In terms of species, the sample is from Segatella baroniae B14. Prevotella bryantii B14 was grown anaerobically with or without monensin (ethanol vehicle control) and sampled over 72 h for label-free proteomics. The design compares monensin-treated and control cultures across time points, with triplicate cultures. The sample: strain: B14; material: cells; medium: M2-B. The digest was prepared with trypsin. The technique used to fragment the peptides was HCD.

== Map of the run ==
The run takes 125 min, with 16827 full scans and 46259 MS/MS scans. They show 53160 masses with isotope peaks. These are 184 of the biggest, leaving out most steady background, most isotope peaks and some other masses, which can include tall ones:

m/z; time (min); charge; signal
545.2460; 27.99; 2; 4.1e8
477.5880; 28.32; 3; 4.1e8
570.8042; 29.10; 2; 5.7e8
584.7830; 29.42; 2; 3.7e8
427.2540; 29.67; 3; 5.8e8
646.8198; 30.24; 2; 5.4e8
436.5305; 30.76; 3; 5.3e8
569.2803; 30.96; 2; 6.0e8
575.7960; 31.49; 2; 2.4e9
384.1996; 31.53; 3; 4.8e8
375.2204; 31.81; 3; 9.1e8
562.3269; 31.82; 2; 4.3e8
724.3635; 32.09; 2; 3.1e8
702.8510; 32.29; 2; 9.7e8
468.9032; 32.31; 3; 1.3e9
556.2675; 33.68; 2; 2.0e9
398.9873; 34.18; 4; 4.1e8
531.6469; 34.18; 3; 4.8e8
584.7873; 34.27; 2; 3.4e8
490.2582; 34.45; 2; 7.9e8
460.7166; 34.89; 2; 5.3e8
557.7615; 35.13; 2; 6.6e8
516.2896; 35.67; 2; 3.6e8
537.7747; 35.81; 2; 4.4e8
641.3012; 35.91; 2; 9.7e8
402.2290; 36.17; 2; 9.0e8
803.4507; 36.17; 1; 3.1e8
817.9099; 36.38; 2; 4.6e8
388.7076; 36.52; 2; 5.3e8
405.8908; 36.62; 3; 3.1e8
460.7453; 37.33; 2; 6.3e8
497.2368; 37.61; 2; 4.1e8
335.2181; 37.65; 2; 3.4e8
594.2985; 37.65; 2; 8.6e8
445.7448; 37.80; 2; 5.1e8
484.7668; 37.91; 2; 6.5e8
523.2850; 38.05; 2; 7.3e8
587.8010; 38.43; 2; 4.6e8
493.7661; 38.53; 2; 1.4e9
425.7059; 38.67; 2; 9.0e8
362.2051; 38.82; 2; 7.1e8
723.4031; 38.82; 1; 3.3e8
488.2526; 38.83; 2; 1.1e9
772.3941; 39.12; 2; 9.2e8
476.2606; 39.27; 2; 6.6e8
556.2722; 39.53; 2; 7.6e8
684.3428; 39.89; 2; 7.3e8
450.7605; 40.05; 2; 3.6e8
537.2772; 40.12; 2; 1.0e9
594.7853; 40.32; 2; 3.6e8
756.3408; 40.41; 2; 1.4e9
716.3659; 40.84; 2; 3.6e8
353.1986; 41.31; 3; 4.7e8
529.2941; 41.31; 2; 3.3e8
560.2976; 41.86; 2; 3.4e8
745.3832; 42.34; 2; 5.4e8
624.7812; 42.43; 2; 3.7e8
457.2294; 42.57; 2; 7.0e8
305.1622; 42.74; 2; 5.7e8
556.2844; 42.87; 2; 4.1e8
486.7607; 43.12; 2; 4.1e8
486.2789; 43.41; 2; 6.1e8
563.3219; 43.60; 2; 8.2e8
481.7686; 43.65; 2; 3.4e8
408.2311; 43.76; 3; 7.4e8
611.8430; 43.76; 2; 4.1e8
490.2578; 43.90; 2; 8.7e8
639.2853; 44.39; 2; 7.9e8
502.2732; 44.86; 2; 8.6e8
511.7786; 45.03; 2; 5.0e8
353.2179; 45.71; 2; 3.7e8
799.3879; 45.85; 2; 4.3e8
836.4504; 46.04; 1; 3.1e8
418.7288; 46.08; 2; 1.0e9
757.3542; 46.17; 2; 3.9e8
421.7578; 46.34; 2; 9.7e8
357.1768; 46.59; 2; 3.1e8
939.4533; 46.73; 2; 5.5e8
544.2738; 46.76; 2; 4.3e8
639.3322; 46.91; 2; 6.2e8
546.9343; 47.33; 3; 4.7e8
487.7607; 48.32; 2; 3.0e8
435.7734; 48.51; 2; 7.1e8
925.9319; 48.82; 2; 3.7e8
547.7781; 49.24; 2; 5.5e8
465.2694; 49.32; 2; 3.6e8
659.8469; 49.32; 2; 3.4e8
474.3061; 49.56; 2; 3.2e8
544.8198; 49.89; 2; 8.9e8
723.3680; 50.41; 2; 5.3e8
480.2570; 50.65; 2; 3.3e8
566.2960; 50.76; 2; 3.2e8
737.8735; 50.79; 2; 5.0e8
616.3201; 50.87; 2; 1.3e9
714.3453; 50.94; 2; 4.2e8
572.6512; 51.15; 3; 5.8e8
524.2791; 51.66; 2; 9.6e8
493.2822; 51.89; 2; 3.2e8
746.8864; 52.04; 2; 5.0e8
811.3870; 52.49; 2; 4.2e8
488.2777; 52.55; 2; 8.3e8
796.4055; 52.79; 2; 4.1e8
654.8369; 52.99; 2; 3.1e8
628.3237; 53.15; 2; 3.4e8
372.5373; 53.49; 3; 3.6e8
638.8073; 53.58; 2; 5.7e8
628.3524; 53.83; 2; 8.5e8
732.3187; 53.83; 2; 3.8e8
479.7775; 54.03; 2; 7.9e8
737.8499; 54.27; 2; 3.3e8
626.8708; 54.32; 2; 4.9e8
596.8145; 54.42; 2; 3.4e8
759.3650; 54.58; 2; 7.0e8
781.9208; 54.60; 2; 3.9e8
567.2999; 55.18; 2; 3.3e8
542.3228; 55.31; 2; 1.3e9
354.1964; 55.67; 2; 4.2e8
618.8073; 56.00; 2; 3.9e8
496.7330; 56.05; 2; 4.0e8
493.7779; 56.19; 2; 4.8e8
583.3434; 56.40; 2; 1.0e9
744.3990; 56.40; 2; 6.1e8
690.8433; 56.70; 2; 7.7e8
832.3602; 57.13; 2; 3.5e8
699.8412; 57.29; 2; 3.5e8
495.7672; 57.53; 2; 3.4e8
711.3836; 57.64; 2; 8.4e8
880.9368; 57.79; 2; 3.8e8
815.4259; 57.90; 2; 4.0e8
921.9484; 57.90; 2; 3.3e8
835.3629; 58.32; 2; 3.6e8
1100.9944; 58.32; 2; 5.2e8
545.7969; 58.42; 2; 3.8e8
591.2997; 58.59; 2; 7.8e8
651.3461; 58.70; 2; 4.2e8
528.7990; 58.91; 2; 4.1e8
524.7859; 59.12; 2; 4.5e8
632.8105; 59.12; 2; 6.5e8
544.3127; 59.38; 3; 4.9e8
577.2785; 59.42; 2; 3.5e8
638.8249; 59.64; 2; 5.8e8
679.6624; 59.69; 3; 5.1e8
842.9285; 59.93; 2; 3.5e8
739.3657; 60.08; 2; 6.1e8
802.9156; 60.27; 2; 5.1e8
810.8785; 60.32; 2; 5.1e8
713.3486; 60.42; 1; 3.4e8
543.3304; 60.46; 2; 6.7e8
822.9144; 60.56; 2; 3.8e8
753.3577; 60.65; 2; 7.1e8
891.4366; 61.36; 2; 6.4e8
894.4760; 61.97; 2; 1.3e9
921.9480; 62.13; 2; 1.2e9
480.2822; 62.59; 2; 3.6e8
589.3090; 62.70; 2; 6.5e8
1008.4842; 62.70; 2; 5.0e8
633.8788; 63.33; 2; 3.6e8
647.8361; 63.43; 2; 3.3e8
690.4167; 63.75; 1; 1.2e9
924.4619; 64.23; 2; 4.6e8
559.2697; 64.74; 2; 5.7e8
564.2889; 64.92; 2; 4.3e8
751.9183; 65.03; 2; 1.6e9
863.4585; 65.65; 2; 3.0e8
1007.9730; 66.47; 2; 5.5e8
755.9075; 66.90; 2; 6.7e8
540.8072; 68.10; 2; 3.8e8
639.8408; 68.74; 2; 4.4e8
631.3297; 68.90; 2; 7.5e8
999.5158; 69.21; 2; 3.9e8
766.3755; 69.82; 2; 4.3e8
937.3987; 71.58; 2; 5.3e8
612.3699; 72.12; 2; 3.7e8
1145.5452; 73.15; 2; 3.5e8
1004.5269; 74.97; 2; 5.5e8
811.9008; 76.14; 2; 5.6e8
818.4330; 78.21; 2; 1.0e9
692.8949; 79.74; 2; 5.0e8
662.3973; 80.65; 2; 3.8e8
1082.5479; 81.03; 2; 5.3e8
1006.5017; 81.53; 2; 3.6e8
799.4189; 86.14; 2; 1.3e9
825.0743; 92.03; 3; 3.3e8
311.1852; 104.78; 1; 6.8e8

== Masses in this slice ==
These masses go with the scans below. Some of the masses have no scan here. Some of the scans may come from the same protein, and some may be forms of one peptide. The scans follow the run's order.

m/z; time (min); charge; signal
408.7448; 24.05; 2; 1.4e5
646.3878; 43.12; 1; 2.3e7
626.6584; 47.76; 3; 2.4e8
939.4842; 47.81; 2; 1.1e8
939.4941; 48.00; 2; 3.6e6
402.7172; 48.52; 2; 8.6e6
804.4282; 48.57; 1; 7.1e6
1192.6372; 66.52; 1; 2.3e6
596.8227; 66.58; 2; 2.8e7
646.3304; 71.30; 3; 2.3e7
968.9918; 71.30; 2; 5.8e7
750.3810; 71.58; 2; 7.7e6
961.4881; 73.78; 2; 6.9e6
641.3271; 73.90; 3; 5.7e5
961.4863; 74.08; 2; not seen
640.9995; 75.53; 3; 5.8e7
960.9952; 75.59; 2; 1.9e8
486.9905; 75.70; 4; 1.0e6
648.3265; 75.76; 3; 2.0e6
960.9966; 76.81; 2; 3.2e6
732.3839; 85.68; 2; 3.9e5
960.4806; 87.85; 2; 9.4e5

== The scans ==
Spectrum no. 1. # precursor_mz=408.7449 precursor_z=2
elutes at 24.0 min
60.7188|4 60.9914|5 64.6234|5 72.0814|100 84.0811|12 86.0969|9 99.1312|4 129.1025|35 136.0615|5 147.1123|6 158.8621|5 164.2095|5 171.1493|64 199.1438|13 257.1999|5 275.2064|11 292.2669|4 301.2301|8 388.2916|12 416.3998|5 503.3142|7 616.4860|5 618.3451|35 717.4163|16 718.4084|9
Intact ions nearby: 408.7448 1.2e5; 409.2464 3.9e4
Ranked matches:
1. VVDDLKK (firm)
Peak assignments:
- 72.0814: Imm-V
- 84.0811: Imm-K-NH3
- 86.0969: Imm-L/I
- 129.1025: y1-H2O
- 147.1123: y1
- 171.1493: a2
- 199.1438: b2
- 275.2064: y2
- 388.2916: y3
- 503.3142: y4
- 618.3451: y5
- 717.4163: y6

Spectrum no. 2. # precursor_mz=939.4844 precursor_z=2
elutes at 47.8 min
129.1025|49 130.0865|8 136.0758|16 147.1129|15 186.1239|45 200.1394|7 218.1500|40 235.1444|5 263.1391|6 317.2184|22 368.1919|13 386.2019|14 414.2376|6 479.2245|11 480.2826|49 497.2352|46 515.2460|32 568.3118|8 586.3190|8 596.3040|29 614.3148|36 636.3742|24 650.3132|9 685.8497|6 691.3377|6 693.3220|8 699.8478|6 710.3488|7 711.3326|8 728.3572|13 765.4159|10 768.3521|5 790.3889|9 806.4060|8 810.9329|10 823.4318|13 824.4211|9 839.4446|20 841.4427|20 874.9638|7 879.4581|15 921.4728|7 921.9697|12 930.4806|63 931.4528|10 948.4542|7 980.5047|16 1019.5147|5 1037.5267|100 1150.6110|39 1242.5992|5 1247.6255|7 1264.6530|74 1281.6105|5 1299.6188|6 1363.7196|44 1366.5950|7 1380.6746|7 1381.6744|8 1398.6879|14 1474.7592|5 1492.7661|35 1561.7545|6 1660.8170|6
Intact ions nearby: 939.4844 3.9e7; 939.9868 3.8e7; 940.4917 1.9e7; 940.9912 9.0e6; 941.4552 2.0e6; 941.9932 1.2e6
Ranked matches:
1. EAGKEVNLGTNEGVYVAK (firm)
Peak assignments:
- 129.1025: y1-H2O
- 130.0865: y1-NH3
- 136.0758: Imm-Y
- 147.1129: y1
- 186.1239: internal GK
- 200.1394: y2-H2O
- 218.1500: y2
- 235.1444: internal VY-CO
- 263.1391: internal VY
- 317.2184: y3
- 368.1919: b4-H2O
- 386.2019: b4
- 414.2376: internal GKEV
- 480.2826: y4
- 497.2352: b5-H2O
- 515.2460: b5
- 586.3190: a6
- 596.3040: b6-H2O
- 614.3148: b6
- 636.3742: y6
- 650.3132: b13 2+
- 691.3377: b14-NH3 2+
- 699.8478: b14 2+
- 710.3488: b7-H2O
- 711.3326: b7-NH3
- 728.3572: b7
- 765.4159: y7
- 810.9329: y15 2+
- 823.4318: b8-H2O
- 824.4211: b8-NH3
- 839.4446: y16 2+
- 841.4427: b8
- 874.9638: y17 2+
- 879.4581: y8
- 930.4806: precursor-H2O 2+
- 980.5047: y9
- 1019.5147: y10-H2O
- 1037.5267: y10
- 1150.6110: y11
- 1242.5992: b12
- 1247.6255: y12-NH3
- 1264.6530: y12
- 1281.6105: b13-H2O
- 1299.6188: b13
- 1363.7196: y13
- 1380.6746: b14-H2O
- 1381.6744: b14-H2O isotope
- 1398.6879: b14
- 1474.7592: y14-H2O
- 1492.7661: y14
- 1561.7545: b15
- 1660.8170: b16

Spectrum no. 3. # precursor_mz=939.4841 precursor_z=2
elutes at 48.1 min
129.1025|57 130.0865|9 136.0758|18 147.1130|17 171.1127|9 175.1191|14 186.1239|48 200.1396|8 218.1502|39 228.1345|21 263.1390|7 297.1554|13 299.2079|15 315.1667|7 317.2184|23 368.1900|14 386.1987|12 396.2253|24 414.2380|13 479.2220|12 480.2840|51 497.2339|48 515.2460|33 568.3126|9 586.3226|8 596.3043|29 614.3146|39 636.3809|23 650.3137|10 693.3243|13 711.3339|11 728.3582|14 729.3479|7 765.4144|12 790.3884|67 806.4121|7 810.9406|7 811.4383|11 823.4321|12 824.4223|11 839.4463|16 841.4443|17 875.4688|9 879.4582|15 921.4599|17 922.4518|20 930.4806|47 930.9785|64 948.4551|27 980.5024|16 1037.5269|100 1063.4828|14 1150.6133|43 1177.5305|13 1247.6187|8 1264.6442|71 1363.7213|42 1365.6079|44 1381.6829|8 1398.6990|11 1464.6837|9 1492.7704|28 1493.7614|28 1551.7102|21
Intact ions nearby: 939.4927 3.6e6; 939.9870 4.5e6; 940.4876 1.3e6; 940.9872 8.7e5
The same precursor as scan 2 and at about the same time. Shared peaks include that scan's y9, y10, y11, y12, y13, y14, y15 2+ and y16 2+.
Ranked matches:
1. EAGKEVNLGTNEGVYVAK (firm)
Peak assignments:
- 129.1025: y1-H2O
- 130.0865: y1-NH3
- 136.0758: Imm-Y
- 147.1130: y1
- 171.1127: internal LG
- 186.1239: internal GK
- 200.1396: y2-H2O
- 218.1502: y2
- 228.1345: internal NL
- 263.1390: internal VY
- 297.1554: internal GKE-H2O
- 299.2079: y3-H2O
- 315.1667: internal GKE
- 317.2184: y3
- 368.1900: b4-H2O
- 414.2380: internal GKEV
- 480.2840: y4
- 497.2339: b5-H2O
- 515.2460: b5
- 586.3226: a6
- 596.3043: b6-H2O
- 614.3146: b6
- 650.3137: b13 2+
- 711.3339: b7-NH3
- 728.3582: b7
- 765.4144: y7
- 810.9406: y15 2+
- 811.4383: y15 2+ isotope
- 823.4321: b8-H2O
- 824.4223: b8-NH3
- 839.4463: y16 2+
- 841.4443: b8
- 879.4582: y8
- 930.4806: precursor-H2O 2+
- 930.9785: precursor-NH3 2+
- 980.5024: y9
- 1037.5269: y10
- 1150.6133: y11
- 1247.6187: y12-NH3
- 1264.6442: y12
- 1363.7213: y13
- 1398.6990: b14
- 1492.7704: y14
- 1493.7614: y14 isotope

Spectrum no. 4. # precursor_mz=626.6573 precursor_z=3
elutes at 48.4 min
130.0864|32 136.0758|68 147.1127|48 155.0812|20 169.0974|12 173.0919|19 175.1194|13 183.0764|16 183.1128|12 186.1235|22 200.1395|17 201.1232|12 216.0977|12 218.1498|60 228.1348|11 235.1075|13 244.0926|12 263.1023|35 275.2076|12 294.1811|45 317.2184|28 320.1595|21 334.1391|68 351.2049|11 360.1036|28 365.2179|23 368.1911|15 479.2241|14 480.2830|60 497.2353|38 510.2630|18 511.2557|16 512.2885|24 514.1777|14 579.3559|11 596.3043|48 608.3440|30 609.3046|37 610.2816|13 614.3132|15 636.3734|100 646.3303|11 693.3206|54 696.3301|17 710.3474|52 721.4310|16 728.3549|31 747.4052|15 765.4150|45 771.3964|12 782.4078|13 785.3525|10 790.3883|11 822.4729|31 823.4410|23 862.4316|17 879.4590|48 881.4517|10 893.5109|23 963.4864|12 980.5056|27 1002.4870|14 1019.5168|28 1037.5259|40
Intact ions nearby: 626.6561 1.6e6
The same neutral mass as scan 3, in a different charge state and at about the same time. The peaks in common include scan 3's y1, y2, y3, y4, y7, y8, y9 and y10.
Ranked matches:
1. EAGKEVNLGTNEGVYVAK (firm)
Peak assignments:
- 130.0864: y1-NH3
- 136.0758: Imm-Y
- 147.1127: y1
- 173.0919: a2
- 183.0764: b2-H2O
- 186.1235: internal GK
- 200.1395: y2-H2O
- 201.1232: y2-NH3
- 216.0977: internal TN
- 218.1498: y2
- 228.1348: internal NL
- 244.0926: internal NE
- 317.2184: y3
- 320.1595: internal GVY
- 368.1911: b4-H2O
- 480.2830: y4
- 497.2353: b5-H2O
- 510.2630: y10-H2O 2+
- 579.3559: y5
- 596.3043: b6-H2O
- 614.3132: b6
- 636.3734: y6
- 710.3474: b7-H2O
- 728.3549: b7
- 747.4052: y7-H2O
- 765.4150: y7
- 862.4316: y8-NH3
- 879.4590: y8
- 963.4864: y9-NH3
- 980.5056: y9
- 1019.5168: y10-H2O
- 1037.5259: y10

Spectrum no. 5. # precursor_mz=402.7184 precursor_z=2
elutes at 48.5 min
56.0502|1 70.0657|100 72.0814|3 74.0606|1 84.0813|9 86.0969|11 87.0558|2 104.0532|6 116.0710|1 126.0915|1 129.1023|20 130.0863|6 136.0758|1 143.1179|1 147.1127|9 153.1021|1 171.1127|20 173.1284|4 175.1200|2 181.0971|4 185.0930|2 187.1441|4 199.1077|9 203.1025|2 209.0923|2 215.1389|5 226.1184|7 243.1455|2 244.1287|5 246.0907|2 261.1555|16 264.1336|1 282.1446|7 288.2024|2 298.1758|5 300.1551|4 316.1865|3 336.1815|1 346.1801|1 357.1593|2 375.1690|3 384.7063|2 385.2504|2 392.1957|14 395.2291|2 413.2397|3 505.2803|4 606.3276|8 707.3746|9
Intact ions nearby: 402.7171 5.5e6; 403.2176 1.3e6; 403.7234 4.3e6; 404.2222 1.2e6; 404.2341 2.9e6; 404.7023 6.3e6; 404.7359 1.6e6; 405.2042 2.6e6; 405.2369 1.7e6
Ranked matches:
1. PTTIMNK (firm)
Peak assignments:
- 70.0657: Imm-P
- 74.0606: Imm-T
- 84.0813: Imm-K-NH3
- 86.0969: Imm-L/I
- 87.0558: Imm-N
- 104.0532: Imm-M
- 129.1023: y1-H2O
- 130.0863: y1-NH3
- 147.1127: y1
- 171.1127: a2
- 181.0971: b2-H2O
- 185.0930: internal TT-H2O
- 187.1441: internal TI-CO
- 199.1077: b2
- 203.1025: internal TT
- 215.1389: internal TI
- 243.1455: y2-H2O
- 244.1287: y2-NH3
- 246.0907: internal MN
- 261.1555: y2
- 282.1446: b3-H2O
- 298.1758: internal TTI-H2O
- 300.1551: b3
- 316.1865: internal TTI
- 346.1801: internal TIM
- 375.1690: y3-NH3
- 392.1957: y3
- 395.2291: b4-H2O
- 413.2397: b4
- 505.2803: y4
- 606.3276: y5
- 707.3746: y6

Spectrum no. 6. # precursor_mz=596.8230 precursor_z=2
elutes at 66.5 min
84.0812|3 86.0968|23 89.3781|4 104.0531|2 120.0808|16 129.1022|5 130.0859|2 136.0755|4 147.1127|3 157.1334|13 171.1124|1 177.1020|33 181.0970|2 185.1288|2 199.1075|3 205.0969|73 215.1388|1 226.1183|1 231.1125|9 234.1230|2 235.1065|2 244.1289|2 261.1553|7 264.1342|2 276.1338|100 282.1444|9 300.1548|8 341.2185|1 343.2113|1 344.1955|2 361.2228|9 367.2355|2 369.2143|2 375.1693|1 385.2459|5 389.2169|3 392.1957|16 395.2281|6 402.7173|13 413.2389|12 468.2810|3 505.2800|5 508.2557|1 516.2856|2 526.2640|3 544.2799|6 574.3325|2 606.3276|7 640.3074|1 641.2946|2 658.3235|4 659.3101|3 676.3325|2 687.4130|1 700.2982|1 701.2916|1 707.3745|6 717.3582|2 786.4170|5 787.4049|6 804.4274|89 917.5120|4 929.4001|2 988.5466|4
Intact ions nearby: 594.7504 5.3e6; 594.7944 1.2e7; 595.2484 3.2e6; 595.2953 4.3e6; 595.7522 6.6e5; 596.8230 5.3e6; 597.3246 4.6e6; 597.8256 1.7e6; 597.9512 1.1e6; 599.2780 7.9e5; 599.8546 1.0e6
Against scan 5, the neutral mass is about 388.21 Da heavier. The peaks in common include that scan's y1, y2, y3, y4, y5 and y6.
Ranked matches:
1. GFAIPTTIMNK (firm)
Peak assignments:
- 84.0812: Imm-K-NH3
- 86.0968: Imm-L/I
- 104.0531: Imm-M
- 120.0808: Imm-F
- 129.1022: y1-H2O
- 130.0859: y1-NH3
- 147.1127: y1
- 157.1334: internal AI-CO
- 171.1124: internal PT-CO
- 177.1020: a2
- 181.0970: internal PT-H2O
- 185.1288: internal AI
- 199.1075: internal PT
- 205.0969: b2
- 215.1388: internal TI
- 244.1289: y2-NH3
- 261.1553: y2
- 276.1338: b3
- 282.1444: internal PTT-H2O
- 300.1548: internal PTT
- 361.2228: a4
- 375.1693: y3-NH3
- 389.2169: b4
- 392.1957: y3
- 402.7173: y7 2+
- 413.2389: internal IPTT
- 505.2800: y4
- 544.2799: internal PTTIM
- 606.3276: y5
- 658.3235: internal PTTIMN
- 707.3745: y6
- 786.4170: y7-H2O
- 787.4049: y7-NH3
- 804.4274: y7
- 917.5120: y8
- 988.5466: y9

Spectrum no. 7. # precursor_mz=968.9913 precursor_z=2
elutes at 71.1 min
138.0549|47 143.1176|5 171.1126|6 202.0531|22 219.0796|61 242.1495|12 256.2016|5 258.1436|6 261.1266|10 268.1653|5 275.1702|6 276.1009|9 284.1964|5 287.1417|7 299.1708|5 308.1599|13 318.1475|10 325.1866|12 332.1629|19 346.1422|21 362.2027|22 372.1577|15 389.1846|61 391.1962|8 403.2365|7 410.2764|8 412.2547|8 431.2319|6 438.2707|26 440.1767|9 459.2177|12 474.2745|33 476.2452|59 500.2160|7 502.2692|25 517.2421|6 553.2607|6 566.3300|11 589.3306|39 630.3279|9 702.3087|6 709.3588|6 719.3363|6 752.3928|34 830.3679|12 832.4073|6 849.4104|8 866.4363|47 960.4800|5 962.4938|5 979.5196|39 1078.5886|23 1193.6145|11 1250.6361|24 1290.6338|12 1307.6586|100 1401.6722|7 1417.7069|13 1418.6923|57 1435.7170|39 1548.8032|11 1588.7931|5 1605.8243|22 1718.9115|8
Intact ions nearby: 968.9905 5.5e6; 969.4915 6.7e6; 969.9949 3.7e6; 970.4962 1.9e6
Ranked matches:
1. AM[Oxidation]LGIQGGDVLNYINSQK (firm)
Peak assignments:
- 143.1176: internal LG-CO
- 171.1126: internal LG
- 219.0796: b2
- 242.1495: internal IQ
- 258.1436: y2-NH3
- 261.1266: internal M[Oxidation]L
- 268.1653: b3-CH4SO
- 275.1702: y2
- 284.1964: internal LGI
- 299.1708: internal GIQ
- 318.1475: internal M[Oxidation]LG
- 325.1866: b4-CH4SO
- 332.1629: b3
- 362.2027: y3
- 389.1846: b4
- 391.1962: internal LNY
- 412.2547: internal LGIQ
- 431.2319: internal M[Oxidation]LGI
- 438.2707: b5-CH4SO
- 459.2177: y4-NH3
- 474.2745: a5
- 476.2452: y4
- 502.2692: b5
- 566.3300: b6-CH4SO
- 589.3306: y5
- 630.3279: b6
- 709.3588: y13-H2O 2+
- 752.3928: y6
- 849.4104: y7-NH3
- 866.4363: y7
- 960.4800: precursor-NH3 2+
- 962.4938: y8-NH3
- 979.5196: y8
- 1078.5886: y9
- 1193.6145: y10
- 1250.6361: y11
- 1290.6338: y12-NH3
- 1307.6586: y12
- 1417.7069: y13-H2O
- 1418.6923: y13-NH3
- 1435.7170: y13
- 1548.8032: y14
- 1588.7931: y15-NH3
- 1605.8243: y15
- 1718.9115: y16

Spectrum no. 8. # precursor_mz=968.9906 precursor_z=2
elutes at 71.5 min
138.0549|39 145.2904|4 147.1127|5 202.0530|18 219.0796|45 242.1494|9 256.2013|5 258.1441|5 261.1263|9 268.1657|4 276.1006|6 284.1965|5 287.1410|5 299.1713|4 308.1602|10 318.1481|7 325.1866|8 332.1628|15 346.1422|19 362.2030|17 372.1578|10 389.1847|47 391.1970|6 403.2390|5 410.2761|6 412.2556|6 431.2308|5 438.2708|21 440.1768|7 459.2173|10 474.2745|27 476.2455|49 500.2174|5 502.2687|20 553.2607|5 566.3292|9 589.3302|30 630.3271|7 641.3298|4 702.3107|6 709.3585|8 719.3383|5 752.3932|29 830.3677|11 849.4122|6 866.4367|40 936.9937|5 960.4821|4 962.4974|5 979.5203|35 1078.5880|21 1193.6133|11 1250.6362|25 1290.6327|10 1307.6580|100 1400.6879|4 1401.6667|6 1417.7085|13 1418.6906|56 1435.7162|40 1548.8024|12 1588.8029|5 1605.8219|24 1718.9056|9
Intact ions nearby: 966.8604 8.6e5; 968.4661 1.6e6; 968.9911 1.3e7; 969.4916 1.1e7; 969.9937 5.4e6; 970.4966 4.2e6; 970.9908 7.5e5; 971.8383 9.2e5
The same precursor as scan 7 and at about the same time. Shared peaks include that scan's y9, y10, y11, y12, y13, y14, y15 and y16.
Ranked matches:
1. AM[Oxidation]LGIQGGDVLNYINSQK (firm)
Peak assignments:
- 147.1127: y1
- 219.0796: b2
- 242.1494: internal IQ
- 258.1441: y2-NH3
- 261.1263: internal M[Oxidation]L
- 268.1657: b3-CH4SO
- 284.1965: internal LGI
- 299.1713: internal GIQ
- 318.1481: internal M[Oxidation]LG
- 325.1866: b4-CH4SO
- 332.1628: b3
- 362.2030: y3
- 389.1847: b4
- 391.1970: internal LNY
- 412.2556: internal LGIQ
- 431.2308: internal M[Oxidation]LGI
- 438.2708: b5-CH4SO
- 459.2173: y4-NH3
- 474.2745: a5
- 476.2455: y4
- 502.2687: b5
- 566.3292: b6-CH4SO
- 589.3302: y5
- 630.3271: b6
- 709.3585: y13-H2O 2+
- 752.3932: y6
- 849.4122: y7-NH3
- 866.4367: y7
- 936.9937: precursor-CH4SO 2+
- 960.4821: precursor-NH3 2+
- 962.4974: y8-NH3
- 979.5203: y8
- 1078.5880: y9
- 1193.6133: y10
- 1250.6362: y11
- 1290.6327: y12-NH3
- 1307.6580: y12
- 1417.7085: y13-H2O
- 1418.6906: y13-NH3
- 1435.7162: y13
- 1548.8024: y14
- 1588.8029: y15-NH3
- 1605.8219: y15
- 1718.9056: y16

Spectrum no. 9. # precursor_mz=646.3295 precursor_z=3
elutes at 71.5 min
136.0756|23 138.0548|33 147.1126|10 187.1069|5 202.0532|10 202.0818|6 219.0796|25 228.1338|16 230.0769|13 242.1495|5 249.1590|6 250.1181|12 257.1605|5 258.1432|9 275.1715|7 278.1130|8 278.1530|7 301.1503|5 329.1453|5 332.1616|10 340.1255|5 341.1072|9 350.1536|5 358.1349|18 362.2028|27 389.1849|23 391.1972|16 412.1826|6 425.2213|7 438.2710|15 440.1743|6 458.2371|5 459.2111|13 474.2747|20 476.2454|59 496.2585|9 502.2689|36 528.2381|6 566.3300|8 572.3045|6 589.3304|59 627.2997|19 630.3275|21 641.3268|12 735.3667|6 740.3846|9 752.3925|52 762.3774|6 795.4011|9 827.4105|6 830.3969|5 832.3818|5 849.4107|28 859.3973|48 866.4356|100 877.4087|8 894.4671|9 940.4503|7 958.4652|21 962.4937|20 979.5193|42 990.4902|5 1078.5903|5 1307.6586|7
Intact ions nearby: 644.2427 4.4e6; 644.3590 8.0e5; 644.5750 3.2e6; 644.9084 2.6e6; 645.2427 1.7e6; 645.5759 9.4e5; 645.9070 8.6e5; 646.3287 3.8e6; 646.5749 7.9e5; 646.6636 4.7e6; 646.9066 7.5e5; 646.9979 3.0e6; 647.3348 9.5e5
Same neutral mass as scan 8, at another charge and at about the same time. The peaks in common include scan 8's y3, y4, y5, y6, y7, y8, y9 and y12.
Ranked matches:
1. AM[Oxidation]LGIQGGDVLNYINSQK (firm)
Peak assignments:
- 136.0756: Imm-Y
- 147.1126: y1
- 202.0818: internal NS
- 219.0796: b2
- 228.1338: internal LN
- 230.0769: internal GGD
- 242.1495: internal IQ
- 250.1181: internal NY-CO
- 257.1605: y2-H2O
- 258.1432: y2-NH3
- 275.1715: y2
- 278.1130: internal NY
- 329.1453: internal GGDV
- 332.1616: b3
- 358.1349: internal QGGD
- 362.2028: y3
- 389.1849: b4
- 391.1972: internal LNY
- 438.2710: b5-CH4SO
- 458.2371: y4-H2O
- 474.2747: a5
- 476.2454: y4
- 502.2689: b5
- 566.3300: b6-CH4SO
- 572.3045: y5-NH3
- 589.3304: y5
- 630.3275: b6
- 735.3667: y6-NH3
- 752.3925: y6
- 795.4011: b9-CH4SO
- 849.4107: y7-NH3
- 859.3973: b9
- 866.4356: y7
- 894.4671: b10-CH4SO
- 940.4503: b10-H2O
- 958.4652: b10
- 962.4937: y8-NH3
- 979.5193: y8
- 1078.5903: y9
- 1307.6586: y12

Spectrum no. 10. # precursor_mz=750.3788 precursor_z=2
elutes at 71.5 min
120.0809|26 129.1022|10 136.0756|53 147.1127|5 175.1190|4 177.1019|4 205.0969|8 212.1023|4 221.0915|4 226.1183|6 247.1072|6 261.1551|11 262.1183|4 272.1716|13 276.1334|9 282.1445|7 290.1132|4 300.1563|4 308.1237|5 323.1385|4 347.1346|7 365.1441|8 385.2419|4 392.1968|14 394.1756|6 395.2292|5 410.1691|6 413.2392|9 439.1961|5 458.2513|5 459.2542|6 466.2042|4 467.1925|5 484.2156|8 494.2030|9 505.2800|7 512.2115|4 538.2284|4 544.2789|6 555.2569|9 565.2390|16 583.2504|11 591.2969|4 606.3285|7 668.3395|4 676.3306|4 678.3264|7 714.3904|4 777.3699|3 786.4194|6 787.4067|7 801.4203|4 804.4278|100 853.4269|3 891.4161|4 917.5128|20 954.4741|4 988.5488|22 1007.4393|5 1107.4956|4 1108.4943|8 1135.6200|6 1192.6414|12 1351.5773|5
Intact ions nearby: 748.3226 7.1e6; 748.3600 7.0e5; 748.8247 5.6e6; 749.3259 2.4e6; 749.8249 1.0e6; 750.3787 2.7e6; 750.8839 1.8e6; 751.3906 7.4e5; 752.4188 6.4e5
Relative to scan 6, the neutral mass is about 307.11 Da heavier. The peaks in common include that scan's y1, y2, y3, y4, y5, y7, y8 and y9. Moved by the same mass: scan 6's b2 to 512.2115 (b5 here), b3 to 583.2504 (b6 here).
Ranked matches:
1. SGYGFAIPTTIMNK (firm)
Peak assignments:
- 120.0809: Imm-F
- 129.1022: y1-H2O
- 136.0756: Imm-Y
- 147.1127: y1
- 177.1019: internal GF-CO
- 205.0969: internal GF
- 221.0915: internal GY
- 261.1551: y2
- 276.1334: internal GFA
- 282.1445: internal PTT-H2O
- 290.1132: b3-H2O
- 300.1563: internal PTT
- 308.1237: b3
- 347.1346: b4-H2O
- 365.1441: b4
- 392.1968: y3
- 413.2392: internal IPTT
- 439.1961: internal YGFA
- 459.2542: y8 2+
- 484.2156: a5
- 494.2030: b5-H2O
- 505.2800: y4
- 512.2115: b5
- 544.2789: internal PTTIM
- 555.2569: a6
- 565.2390: b6-H2O
- 583.2504: b6
- 606.3285: y5
- 678.3264: b7-H2O
- 786.4194: y7-H2O
- 787.4067: y7-NH3
- 804.4278: y7
- 917.5128: y8
- 988.5488: y9
- 1135.6200: y10
- 1192.6414: y11

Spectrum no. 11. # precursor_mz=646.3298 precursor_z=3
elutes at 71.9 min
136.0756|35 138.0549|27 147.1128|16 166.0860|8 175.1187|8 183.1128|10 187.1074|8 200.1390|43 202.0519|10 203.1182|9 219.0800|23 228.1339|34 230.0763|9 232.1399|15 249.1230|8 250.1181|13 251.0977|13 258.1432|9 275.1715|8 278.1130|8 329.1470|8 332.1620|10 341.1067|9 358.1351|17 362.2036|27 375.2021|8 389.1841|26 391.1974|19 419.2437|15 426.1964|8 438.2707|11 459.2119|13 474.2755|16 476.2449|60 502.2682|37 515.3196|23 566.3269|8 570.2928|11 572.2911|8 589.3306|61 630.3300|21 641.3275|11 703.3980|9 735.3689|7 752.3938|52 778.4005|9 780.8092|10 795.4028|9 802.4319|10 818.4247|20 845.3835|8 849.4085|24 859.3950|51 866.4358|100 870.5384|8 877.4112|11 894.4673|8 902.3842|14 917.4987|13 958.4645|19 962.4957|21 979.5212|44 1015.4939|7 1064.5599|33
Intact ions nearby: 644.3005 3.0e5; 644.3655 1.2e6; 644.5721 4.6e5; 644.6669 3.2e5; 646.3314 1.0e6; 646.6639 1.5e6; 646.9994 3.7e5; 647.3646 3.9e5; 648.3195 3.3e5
Same neutral mass as scan 7, in a different charge state. Recurring here: that scan's b6, y2, y3, y4, y5, y6, y7 and y8.
Ranked matches:
1. AM[Oxidation]LGIQGGDVLNYINSQK (firm)
Peak assignments:
- 136.0756: Imm-Y
- 147.1128: y1
- 200.1390: internal LN-CO
- 219.0800: b2
- 228.1339: internal LN
- 230.0763: internal GGD
- 250.1181: internal NY-CO
- 258.1432: y2-NH3
- 275.1715: y2
- 278.1130: internal NY
- 329.1470: internal GGDV
- 332.1620: b3
- 358.1351: internal QGGD
- 362.2036: y3
- 389.1841: b4
- 391.1974: internal LNY
- 438.2707: b5-CH4SO
- 474.2755: a5
- 476.2449: y4
- 502.2682: b5
- 566.3269: b6-CH4SO
- 589.3306: y5
- 630.3300: b6
- 735.3689: y6-NH3
- 752.3938: y6
- 795.4028: b9-CH4SO
- 849.4085: y7-NH3
- 859.3950: b9
- 866.4358: y7
- 894.4673: b10-CH4SO
- 958.4645: b10
- 962.4957: y8-NH3
- 979.5212: y8

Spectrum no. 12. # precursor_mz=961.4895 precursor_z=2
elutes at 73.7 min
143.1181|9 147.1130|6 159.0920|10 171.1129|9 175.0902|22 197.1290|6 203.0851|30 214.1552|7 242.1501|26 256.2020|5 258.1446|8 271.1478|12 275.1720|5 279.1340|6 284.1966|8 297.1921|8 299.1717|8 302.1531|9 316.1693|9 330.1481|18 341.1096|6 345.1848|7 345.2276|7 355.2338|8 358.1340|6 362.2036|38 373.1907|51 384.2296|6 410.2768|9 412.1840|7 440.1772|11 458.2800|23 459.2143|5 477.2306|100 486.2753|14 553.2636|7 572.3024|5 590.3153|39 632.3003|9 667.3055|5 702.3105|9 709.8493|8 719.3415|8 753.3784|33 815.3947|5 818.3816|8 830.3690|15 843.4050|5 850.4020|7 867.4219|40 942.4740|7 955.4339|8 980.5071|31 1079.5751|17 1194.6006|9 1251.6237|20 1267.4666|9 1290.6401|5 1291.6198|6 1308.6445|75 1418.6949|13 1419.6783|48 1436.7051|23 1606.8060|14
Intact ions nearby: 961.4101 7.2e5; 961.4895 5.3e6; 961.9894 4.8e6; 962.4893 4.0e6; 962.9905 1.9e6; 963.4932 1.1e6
Relative to scan 9, the neutral mass is about 15.00 Da lighter. Recurring here: that scan's y1, y2 and y3.
Ranked matches:
1. AMLGIQGGDVLNYIN[Deamidated]SQK (firm)
Peak assignments:
- 143.1181: internal LG-CO
- 147.1130: y1
- 171.1129: internal LG
- 175.0902: a2
- 203.0851: b2
- 214.1552: internal IQ-CO
- 242.1501: internal IQ
- 258.1446: y2-NH3
- 275.1720: y2
- 284.1966: internal LGI
- 299.1717: internal GIQ
- 302.1531: internal MLG
- 316.1693: b3
- 358.1340: internal QGGD
- 362.2036: y3
- 373.1907: b4
- 458.2800: a5
- 477.2306: y4
- 486.2753: b5
- 572.3024: y5-H2O
- 590.3153: y5
- 709.8493: y13-H2O 2+
- 753.3784: y6
- 843.4050: b9
- 850.4020: y7-NH3
- 867.4219: y7
- 942.4740: b10
- 980.5071: y8
- 1079.5751: y9
- 1194.6006: y10
- 1251.6237: y11
- 1290.6401: y12-H2O
- 1291.6198: y12-NH3
- 1308.6445: y12
- 1418.6949: y13-H2O
- 1419.6783: y13-NH3
- 1436.7051: y13
- 1606.8060: y15

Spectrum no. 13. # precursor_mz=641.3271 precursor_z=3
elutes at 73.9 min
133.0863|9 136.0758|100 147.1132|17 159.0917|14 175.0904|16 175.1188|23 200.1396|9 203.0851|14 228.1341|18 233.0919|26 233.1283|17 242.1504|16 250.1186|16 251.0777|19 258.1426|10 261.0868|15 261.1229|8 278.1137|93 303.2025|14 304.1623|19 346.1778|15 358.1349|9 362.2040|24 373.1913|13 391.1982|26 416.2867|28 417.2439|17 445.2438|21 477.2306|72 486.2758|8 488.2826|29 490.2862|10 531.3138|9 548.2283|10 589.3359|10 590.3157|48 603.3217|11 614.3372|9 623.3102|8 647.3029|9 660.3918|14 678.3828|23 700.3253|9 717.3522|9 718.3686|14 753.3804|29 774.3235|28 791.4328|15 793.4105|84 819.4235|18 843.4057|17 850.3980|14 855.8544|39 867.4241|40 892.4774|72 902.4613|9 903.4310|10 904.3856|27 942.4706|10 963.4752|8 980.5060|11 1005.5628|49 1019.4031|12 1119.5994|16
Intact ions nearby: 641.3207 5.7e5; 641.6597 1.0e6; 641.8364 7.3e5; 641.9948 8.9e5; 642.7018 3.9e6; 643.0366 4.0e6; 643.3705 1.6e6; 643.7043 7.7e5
The same neutral mass as scan 12, in a different charge state and at about the same time. Recurring here: scan 12's b10, y1, y3, y4, y5, y6, y7 and y8.
Ranked matches:
1. AMLGIQGGDVLNYIN[Deamidated]SQK (firm)
Peak assignments:
- 136.0758: Imm-Y
- 147.1132: y1
- 175.0904: a2
- 203.0851: b2
- 258.1426: y2-NH3
- 358.1349: internal QGGD
- 362.2040: y3
- 373.1913: b4
- 391.1982: internal LNY
- 477.2306: y4
- 486.2758: b5
- 590.3157: y5
- 614.3372: b6
- 753.3804: y6
- 843.4057: b9
- 850.3980: y7-NH3
- 867.4241: y7
- 942.4706: b10
- 963.4752: y8-NH3
- 980.5060: y8

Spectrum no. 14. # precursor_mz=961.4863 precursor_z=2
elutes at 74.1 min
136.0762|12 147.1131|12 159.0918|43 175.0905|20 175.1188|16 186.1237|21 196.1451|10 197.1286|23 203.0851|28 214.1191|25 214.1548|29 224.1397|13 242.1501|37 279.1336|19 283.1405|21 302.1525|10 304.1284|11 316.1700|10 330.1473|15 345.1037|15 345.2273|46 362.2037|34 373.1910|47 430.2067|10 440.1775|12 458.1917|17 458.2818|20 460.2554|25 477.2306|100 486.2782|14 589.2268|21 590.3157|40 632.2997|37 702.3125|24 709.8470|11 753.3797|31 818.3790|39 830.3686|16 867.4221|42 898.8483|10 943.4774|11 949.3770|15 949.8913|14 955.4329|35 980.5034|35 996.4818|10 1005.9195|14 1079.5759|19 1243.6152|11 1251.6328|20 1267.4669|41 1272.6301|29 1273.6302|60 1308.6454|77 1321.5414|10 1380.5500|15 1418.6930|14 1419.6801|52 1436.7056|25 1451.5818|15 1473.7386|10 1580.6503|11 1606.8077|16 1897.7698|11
Same neutral mass as scan 13, in a different charge state and at about the same time. Shared peaks include that scan's b5, y1, y3, y4, y5, y6, y7 and y8.
Ranked matches:
1. AMLGIQGGDVLNYIN[Deamidated]SQK (firm)
Peak assignments:
- 136.0762: Imm-Y
- 147.1131: y1
- 175.0905: a2
- 203.0851: b2
- 214.1548: internal IQ-CO
- 242.1501: internal IQ
- 302.1525: internal MLG
- 316.1700: b3
- 362.2037: y3
- 373.1910: b4
- 458.2818: a5
- 477.2306: y4
- 486.2782: b5
- 590.3157: y5
- 709.8470: y13-H2O 2+
- 753.3797: y6
- 867.4221: y7
- 980.5034: y8
- 1079.5759: y9
- 1251.6328: y11
- 1308.6454: y12
- 1418.6930: y13-H2O
- 1419.6801: y13-NH3
- 1436.7056: y13
- 1606.8077: y15

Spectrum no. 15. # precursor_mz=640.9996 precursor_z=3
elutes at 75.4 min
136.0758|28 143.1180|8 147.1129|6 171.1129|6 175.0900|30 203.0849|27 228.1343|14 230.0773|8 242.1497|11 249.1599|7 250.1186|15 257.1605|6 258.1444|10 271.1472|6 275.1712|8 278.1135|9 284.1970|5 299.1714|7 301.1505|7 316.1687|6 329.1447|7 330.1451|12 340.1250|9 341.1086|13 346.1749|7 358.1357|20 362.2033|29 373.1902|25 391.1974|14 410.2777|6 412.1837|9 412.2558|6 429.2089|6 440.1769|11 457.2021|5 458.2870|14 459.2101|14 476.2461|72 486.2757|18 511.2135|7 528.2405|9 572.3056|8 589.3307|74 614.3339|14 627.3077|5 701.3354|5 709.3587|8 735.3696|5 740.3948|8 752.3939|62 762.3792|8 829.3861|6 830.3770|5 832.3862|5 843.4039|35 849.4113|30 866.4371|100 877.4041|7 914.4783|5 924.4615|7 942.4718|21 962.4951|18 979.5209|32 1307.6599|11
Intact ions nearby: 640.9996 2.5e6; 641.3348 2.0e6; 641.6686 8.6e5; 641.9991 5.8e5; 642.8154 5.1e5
Compared with scan 14, this peptide measures about 0.98 Da lighter. Shared peaks include that scan's b2, b3, b4, b5, y1 and y3. Shifted by that mass: scan 14's y4 to 476.2461, y5 to 589.3307, y6 to 752.3939, y7 to 866.4371, y8 to 979.5209.
Ranked matches:
1. AMLGIQGGDVLNYINSQK (firm)
Peak assignments:
- 136.0758: Imm-Y
- 143.1180: internal LG-CO
- 147.1129: y1
- 171.1129: internal LG
- 175.0900: a2
- 203.0849: b2
- 228.1343: internal LN
- 230.0773: internal GGD
- 242.1497: internal IQ
- 250.1186: internal NY-CO
- 257.1605: y2-H2O
- 258.1444: y2-NH3
- 275.1712: y2
- 278.1135: internal NY
- 284.1970: internal LGI
- 299.1714: internal GIQ
- 316.1687: b3
- 329.1447: internal GGDV
- 358.1357: internal QGGD
- 362.2033: y3
- 373.1902: b4
- 391.1974: internal LNY
- 412.2558: internal LGIQ
- 476.2461: y4
- 486.2757: b5
- 572.3056: y5-NH3
- 589.3307: y5
- 614.3339: b6
- 709.3587: y13-H2O 2+
- 735.3696: y6-NH3
- 752.3939: y6
- 843.4039: b9
- 849.4113: y7-NH3
- 866.4371: y7
- 914.4783: a10
- 924.4615: b10-H2O
- 942.4718: b10
- 962.4951: y8-NH3
- 979.5209: y8
- 1307.6599: y12

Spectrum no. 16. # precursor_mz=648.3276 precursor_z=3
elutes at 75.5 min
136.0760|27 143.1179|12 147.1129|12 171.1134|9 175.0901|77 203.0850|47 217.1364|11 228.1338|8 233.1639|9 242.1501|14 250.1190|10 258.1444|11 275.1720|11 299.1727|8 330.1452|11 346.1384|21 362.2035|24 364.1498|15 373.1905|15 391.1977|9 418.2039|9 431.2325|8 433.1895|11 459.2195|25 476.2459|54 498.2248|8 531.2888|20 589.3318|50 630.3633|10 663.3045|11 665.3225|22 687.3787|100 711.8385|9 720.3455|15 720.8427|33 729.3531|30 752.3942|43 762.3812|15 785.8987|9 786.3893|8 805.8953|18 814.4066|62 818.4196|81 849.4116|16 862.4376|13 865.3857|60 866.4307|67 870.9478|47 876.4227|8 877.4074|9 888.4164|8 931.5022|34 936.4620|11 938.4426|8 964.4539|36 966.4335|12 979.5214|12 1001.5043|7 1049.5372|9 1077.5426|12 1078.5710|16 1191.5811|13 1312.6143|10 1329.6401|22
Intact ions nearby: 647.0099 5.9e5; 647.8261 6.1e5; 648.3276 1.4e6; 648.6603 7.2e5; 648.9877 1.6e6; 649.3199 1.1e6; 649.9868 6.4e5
Relative to scan 15, the neutral mass is about 21.98 Da heavier. Recurring here: that scan's y1, y2, y3, y4, y5, y6, y7 and y8. Shifted by that mass: that scan's b9 to 865.3857, b10 to 964.4539, y12 to 1329.6401.
Ranked matches:
1. AMLGIQGGDVLNYINSQK, carrying a sodium ion in place of a proton (+21.982 Da) at an undetermined site (good)
Peak assignments:
- 136.0760: Imm-Y
- 143.1179: internal LG-CO
- 147.1129: y1
- 171.1134: internal LG
- 175.0901: a2
- 203.0850: b2
- 228.1338: internal LN
- 242.1501: internal IQ
- 258.1444: y2-NH3
- 275.1720: y2
- 299.1727: internal GIQ
- 362.2035: y3
- 373.1905: b4
- 391.1977: internal LNY
- 459.2195: y4-NH3
- 476.2459: y4
- 531.2888: y9-NH3 2+
- 589.3318: y5
- 665.3225: y12 2+
- 720.3455: y13-H2O 2+
- 720.8427: y13-NH3 2+
- 729.3531: y13 2+
- 752.3942: y6
- 785.8987: y14 2+
- 805.8953: y15-NH3 2+
- 814.4066: y15 2+
- 849.4116: y7-NH3
- 862.4376: y16-NH3 2+
- 865.3857: b9
- 866.4307: y7
- 870.9478: y16 2+
- 936.4620: y17 2+
- 964.4539: b10
- 979.5214: y8
- 1049.5372: a11
- 1077.5426: b11
- 1191.5811: b12
- 1312.6143: y12-NH3
- 1329.6401: y12

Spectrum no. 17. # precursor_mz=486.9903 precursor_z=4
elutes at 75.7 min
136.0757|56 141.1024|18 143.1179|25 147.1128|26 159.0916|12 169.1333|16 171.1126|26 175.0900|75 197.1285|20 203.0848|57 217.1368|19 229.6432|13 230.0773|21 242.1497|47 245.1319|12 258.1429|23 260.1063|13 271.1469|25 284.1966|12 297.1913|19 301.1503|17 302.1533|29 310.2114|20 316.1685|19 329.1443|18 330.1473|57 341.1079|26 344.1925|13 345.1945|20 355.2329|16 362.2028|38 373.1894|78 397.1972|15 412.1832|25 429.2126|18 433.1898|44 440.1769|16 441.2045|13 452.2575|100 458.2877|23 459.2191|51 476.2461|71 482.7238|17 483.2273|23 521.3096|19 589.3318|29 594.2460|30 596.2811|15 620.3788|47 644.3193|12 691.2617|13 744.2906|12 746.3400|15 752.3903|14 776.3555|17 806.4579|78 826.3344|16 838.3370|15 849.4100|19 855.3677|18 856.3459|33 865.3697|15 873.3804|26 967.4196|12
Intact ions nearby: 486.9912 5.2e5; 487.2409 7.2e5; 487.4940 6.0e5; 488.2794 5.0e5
Ranked matches:
1. AMLGIQGGDVLNYINSQK + an aluminium ion in place of three protons (+23.958 Da) (site open) (tentative)
Peak assignments:
- 136.0757: Imm-Y
- 147.1128: y1
- 175.0900: a2
- 203.0848: b2
- 258.1429: y2-NH3
- 284.1966: internal LGI
- 302.1533: internal MLG
- 316.1685: b3
- 344.1925: y3-H2O
- 345.1945: a4
- 362.2028: y3
- 373.1894: b4
- 459.2191: y4-NH3
- 476.2461: y4
- 589.3318: y5
- 752.3903: y6
- 849.4100: y7-NH3

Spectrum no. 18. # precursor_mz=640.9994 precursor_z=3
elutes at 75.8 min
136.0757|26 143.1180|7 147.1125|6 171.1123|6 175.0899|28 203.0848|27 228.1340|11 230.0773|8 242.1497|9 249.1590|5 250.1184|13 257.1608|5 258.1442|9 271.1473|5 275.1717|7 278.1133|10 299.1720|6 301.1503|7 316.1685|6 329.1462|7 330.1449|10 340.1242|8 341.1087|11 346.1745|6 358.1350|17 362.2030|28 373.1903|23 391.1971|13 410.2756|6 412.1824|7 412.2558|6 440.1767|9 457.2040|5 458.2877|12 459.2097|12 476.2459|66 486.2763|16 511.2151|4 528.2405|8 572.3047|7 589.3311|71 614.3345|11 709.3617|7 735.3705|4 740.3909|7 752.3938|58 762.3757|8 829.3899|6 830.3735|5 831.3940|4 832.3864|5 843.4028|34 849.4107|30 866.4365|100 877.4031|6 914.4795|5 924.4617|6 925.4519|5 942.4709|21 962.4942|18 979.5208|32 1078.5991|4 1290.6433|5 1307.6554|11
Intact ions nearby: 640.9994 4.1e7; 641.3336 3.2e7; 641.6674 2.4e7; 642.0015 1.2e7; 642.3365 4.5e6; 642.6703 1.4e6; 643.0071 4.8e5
The same precursor as scan 15 and at about the same time. Shared peaks include scan 15's y2, y3, y4, y5, y6, y7, y8 and y12.
Ranked matches:
1. AMLGIQGGDVLNYINSQK (firm)
Peak assignments:
- 136.0757: Imm-Y
- 143.1180: internal LG-CO
- 147.1125: y1
- 171.1123: internal LG
- 175.0899: a2
- 203.0848: b2
- 228.1340: internal LN
- 230.0773: internal GGD
- 242.1497: internal IQ
- 250.1184: internal NY-CO
- 257.1608: y2-H2O
- 258.1442: y2-NH3
- 275.1717: y2
- 278.1133: internal NY
- 299.1720: internal GIQ
- 316.1685: b3
- 329.1462: internal GGDV
- 358.1350: internal QGGD
- 362.2030: y3
- 373.1903: b4
- 391.1971: internal LNY
- 412.2558: internal LGIQ
- 476.2459: y4
- 486.2763: b5
- 572.3047: y5-NH3
- 589.3311: y5
- 614.3345: b6
- 709.3617: y13-H2O 2+
- 735.3705: y6-NH3
- 752.3938: y6
- 843.4028: b9
- 849.4107: y7-NH3
- 866.4365: y7
- 914.4795: a10
- 924.4617: b10-H2O
- 925.4519: b10-NH3
- 942.4709: b10
- 962.4942: y8-NH3
- 979.5208: y8
- 1290.6433: y12-NH3
- 1307.6554: y12

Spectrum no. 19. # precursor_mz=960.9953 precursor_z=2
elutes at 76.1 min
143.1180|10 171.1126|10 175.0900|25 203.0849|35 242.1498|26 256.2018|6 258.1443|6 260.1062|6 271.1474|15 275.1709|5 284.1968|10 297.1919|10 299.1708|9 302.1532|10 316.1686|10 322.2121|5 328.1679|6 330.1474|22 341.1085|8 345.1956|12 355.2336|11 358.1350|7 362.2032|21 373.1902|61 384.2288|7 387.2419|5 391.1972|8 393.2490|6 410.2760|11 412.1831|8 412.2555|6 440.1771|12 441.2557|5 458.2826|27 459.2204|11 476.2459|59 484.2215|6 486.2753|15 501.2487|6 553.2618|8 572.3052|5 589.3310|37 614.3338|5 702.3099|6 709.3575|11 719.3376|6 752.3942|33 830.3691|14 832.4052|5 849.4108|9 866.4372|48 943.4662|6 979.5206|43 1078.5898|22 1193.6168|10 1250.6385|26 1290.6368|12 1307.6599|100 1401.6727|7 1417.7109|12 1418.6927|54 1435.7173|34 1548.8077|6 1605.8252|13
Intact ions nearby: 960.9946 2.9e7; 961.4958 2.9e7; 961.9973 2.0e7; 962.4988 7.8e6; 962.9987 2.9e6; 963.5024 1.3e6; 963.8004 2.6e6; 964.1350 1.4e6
The same neutral mass as scan 18, in a different charge state and at about the same time. Recurring here: that scan's y2, y3, y4, y5, y6, y7, y8 and y12.
Ranked matches:
1. AMLGIQGGDVLNYINSQK (firm)
Peak assignments:
- 143.1180: internal LG-CO
- 171.1126: internal LG
- 175.0900: a2
- 203.0849: b2
- 242.1498: internal IQ
- 258.1443: y2-NH3
- 275.1709: y2
- 284.1968: internal LGI
- 299.1708: internal GIQ
- 302.1532: internal MLG
- 316.1686: b3
- 345.1956: a4
- 358.1350: internal QGGD
- 362.2032: y3
- 373.1902: b4
- 391.1972: internal LNY
- 412.2555: internal LGIQ
- 458.2826: a5
- 459.2204: y4-NH3
- 476.2459: y4
- 486.2753: b5
- 572.3052: y5-NH3
- 589.3310: y5
- 614.3338: b6
- 709.3575: y13-H2O 2+
- 752.3942: y6
- 849.4108: y7-NH3
- 866.4372: y7
- 979.5206: y8
- 1078.5898: y9
- 1193.6168: y10
- 1250.6385: y11
- 1290.6368: y12-NH3
- 1307.6599: y12
- 1417.7109: y13-H2O
- 1418.6927: y13-NH3
- 1435.7173: y13
- 1548.8077: y14
- 1605.8252: y15

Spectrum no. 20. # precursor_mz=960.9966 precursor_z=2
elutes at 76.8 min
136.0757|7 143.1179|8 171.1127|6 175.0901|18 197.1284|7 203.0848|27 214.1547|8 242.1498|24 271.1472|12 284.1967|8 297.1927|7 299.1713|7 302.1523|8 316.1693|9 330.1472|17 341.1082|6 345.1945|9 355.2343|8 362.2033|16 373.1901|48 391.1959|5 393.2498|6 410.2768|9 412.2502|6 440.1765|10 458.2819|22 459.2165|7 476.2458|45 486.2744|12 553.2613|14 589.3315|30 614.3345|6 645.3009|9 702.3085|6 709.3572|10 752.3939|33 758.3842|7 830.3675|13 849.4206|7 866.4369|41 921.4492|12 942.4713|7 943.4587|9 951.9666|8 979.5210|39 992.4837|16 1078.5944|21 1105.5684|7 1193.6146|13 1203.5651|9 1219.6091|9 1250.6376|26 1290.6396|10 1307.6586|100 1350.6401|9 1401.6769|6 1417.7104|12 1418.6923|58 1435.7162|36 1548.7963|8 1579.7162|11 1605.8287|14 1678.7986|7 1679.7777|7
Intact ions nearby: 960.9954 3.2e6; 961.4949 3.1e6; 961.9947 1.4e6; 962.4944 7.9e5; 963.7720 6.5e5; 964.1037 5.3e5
Same neutral mass as scan 15, in a different charge state. The peaks in common include that scan's b10, y3, y4, y5, y6, y7, y8 and y12.
Ranked matches:
1. AMLGIQGGDVLNYINSQK (firm)
Peak assignments:
- 136.0757: Imm-Y
- 143.1179: internal LG-CO
- 171.1127: internal LG
- 175.0901: a2
- 203.0848: b2
- 214.1547: internal IQ-CO
- 242.1498: internal IQ
- 284.1967: internal LGI
- 299.1713: internal GIQ
- 302.1523: internal MLG
- 316.1693: b3
- 345.1945: a4
- 362.2033: y3
- 373.1901: b4
- 391.1959: internal LNY
- 458.2819: a5
- 459.2165: y4-NH3
- 476.2458: y4
- 486.2744: b5
- 589.3315: y5
- 614.3345: b6
- 709.3572: y13-H2O 2+
- 752.3939: y6
- 866.4369: y7
- 942.4713: b10
- 979.5210: y8
- 1078.5944: y9
- 1193.6146: y10
- 1250.6376: y11
- 1290.6396: y12-NH3
- 1307.6586: y12
- 1417.7104: y13-H2O
- 1418.6923: y13-NH3
- 1435.7162: y13
- 1548.7963: y14
- 1605.8287: y15

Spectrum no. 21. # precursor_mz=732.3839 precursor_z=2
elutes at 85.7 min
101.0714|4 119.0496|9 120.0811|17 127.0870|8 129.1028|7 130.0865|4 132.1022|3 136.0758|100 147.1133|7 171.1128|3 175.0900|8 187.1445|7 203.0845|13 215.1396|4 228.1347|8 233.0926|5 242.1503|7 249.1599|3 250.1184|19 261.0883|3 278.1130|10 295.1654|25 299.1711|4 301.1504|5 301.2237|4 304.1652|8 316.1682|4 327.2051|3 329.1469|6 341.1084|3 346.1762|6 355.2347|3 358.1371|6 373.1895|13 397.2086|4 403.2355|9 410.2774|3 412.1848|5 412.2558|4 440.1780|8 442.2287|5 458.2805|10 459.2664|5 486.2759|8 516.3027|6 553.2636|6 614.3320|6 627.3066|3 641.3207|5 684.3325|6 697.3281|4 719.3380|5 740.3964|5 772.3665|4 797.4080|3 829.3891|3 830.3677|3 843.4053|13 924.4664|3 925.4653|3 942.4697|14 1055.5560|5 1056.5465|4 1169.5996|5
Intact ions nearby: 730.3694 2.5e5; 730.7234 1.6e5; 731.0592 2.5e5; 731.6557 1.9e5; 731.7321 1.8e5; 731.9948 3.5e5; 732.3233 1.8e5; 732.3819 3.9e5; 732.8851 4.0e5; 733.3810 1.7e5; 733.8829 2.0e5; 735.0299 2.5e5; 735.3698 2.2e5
Relative to scan 19, the neutral mass is about 457.22 Da lighter. Recurring here: scan 19's b2, b3, b4, b5 and b6. Moved by the same mass: scan 19's y6 to 295.1654 (y2 here).
Ranked matches:
1. AMLGIQGGDVLNYI (firm)
Peak assignments:
- 101.0714: Imm-Q
- 132.1022: y1
- 136.0758: Imm-Y
- 171.1128: internal LG
- 175.0900: a2
- 203.0845: b2
- 228.1347: internal LN
- 242.1503: internal IQ
- 250.1184: internal NY-CO
- 278.1130: internal NY
- 295.1654: y2
- 299.1711: internal GIQ
- 316.1682: b3
- 327.2051: internal VLN
- 329.1469: internal GGDV
- 358.1371: internal QGGD
- 373.1895: b4
- 412.2558: internal LGIQ
- 442.2287: internal DVLN
- 458.2805: a5
- 486.2759: b5
- 614.3320: b6
- 843.4053: b9
- 924.4664: b10-H2O
- 925.4653: b10-H2O isotope
- 942.4697: b10
- 1055.5560: b11
- 1169.5996: b12

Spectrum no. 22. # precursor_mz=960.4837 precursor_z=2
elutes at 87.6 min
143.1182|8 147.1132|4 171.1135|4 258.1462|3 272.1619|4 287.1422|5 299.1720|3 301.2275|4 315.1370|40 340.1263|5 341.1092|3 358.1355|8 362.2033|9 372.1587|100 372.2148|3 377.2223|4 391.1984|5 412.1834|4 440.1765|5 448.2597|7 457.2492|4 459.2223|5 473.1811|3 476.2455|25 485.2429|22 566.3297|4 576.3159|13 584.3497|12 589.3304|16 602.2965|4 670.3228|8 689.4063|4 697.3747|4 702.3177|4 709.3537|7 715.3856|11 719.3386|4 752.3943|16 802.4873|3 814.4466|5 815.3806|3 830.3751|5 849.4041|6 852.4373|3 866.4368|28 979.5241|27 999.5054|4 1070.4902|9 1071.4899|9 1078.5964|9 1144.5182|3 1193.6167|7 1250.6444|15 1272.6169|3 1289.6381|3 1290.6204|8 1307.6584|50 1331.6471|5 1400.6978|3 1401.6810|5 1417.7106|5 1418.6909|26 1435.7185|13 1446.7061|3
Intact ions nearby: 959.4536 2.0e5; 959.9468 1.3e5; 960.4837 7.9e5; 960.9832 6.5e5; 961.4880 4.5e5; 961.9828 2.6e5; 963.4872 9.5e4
Ranked matches: unknown

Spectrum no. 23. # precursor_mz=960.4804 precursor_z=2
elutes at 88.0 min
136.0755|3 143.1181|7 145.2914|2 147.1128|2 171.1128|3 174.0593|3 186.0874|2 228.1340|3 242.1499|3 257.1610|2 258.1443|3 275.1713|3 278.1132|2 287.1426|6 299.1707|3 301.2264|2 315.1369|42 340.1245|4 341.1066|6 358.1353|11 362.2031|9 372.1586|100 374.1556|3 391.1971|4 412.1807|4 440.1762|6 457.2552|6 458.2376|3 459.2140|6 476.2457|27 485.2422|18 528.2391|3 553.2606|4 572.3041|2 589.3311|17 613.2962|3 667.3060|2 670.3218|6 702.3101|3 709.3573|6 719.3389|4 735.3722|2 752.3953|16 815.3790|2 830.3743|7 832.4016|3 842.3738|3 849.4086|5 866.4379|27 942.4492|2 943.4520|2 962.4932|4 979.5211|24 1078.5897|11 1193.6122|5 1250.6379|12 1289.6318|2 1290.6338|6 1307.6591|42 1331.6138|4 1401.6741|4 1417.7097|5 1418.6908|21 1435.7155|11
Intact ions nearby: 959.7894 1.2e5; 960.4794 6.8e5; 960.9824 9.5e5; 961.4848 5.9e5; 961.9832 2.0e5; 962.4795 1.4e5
Ranked matches: no confident match

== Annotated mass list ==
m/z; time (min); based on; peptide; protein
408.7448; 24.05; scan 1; VVDDLKK; htrA
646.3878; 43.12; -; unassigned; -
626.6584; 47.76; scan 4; EAGKEVNLGTNEGVYVAK; htrA
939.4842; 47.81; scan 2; EAGKEVNLGTNEGVYVAK; htrA
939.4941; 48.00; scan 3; EAGKEVNLGTNEGVYVAK; htrA
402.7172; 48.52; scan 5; PTTIMNK; htrA
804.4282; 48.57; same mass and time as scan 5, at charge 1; PTTIMNK; htrA
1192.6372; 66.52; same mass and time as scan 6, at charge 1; GFAIPTTIMNK; htrA
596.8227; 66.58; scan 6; GFAIPTTIMNK; htrA
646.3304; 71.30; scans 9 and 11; AM[Oxidation]LGIQGGDVLNYINSQK; htrA
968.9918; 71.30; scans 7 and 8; AM[Oxidation]LGIQGGDVLNYINSQK; htrA
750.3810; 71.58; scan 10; SGYGFAIPTTIMNK; htrA
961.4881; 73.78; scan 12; AMLGIQGGDVLNYIN[Deamidated]SQK; htrA
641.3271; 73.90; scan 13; AMLGIQGGDVLNYIN[Deamidated]SQK; htrA
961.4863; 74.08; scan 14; AMLGIQGGDVLNYIN[Deamidated]SQK; htrA
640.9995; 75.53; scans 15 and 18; AMLGIQGGDVLNYINSQK; htrA
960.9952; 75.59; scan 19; AMLGIQGGDVLNYINSQK; htrA
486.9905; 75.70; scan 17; AMLGIQGGDVLNYINSQK with an aluminium ion in place of three protons (+23.958 Da); the site is not settled (only a guess); htrA, if the peptide is right
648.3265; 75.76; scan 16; AMLGIQGGDVLNYINSQK with a sodium ion in place of a proton (+21.982 Da); the site is not settled; htrA
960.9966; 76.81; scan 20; AMLGIQGGDVLNYINSQK; htrA
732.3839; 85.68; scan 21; AMLGIQGGDVLNYI; htrA
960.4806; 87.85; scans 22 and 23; unassigned; -

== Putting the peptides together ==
- Scans 1, 2, 3, 4, 5, 6, 7, 8, 9, 10, 11, 12, 13, 14, 15, 16, 18, 19, 20 and 21: 7 peptides of Probable periplasmic serine endoprotease DegP-like (htrA, D8DWJ3, Segatella baroniae). These scans cover residues 258-278 and 285-320 of its 492 residues. Scan 17 may belong here too.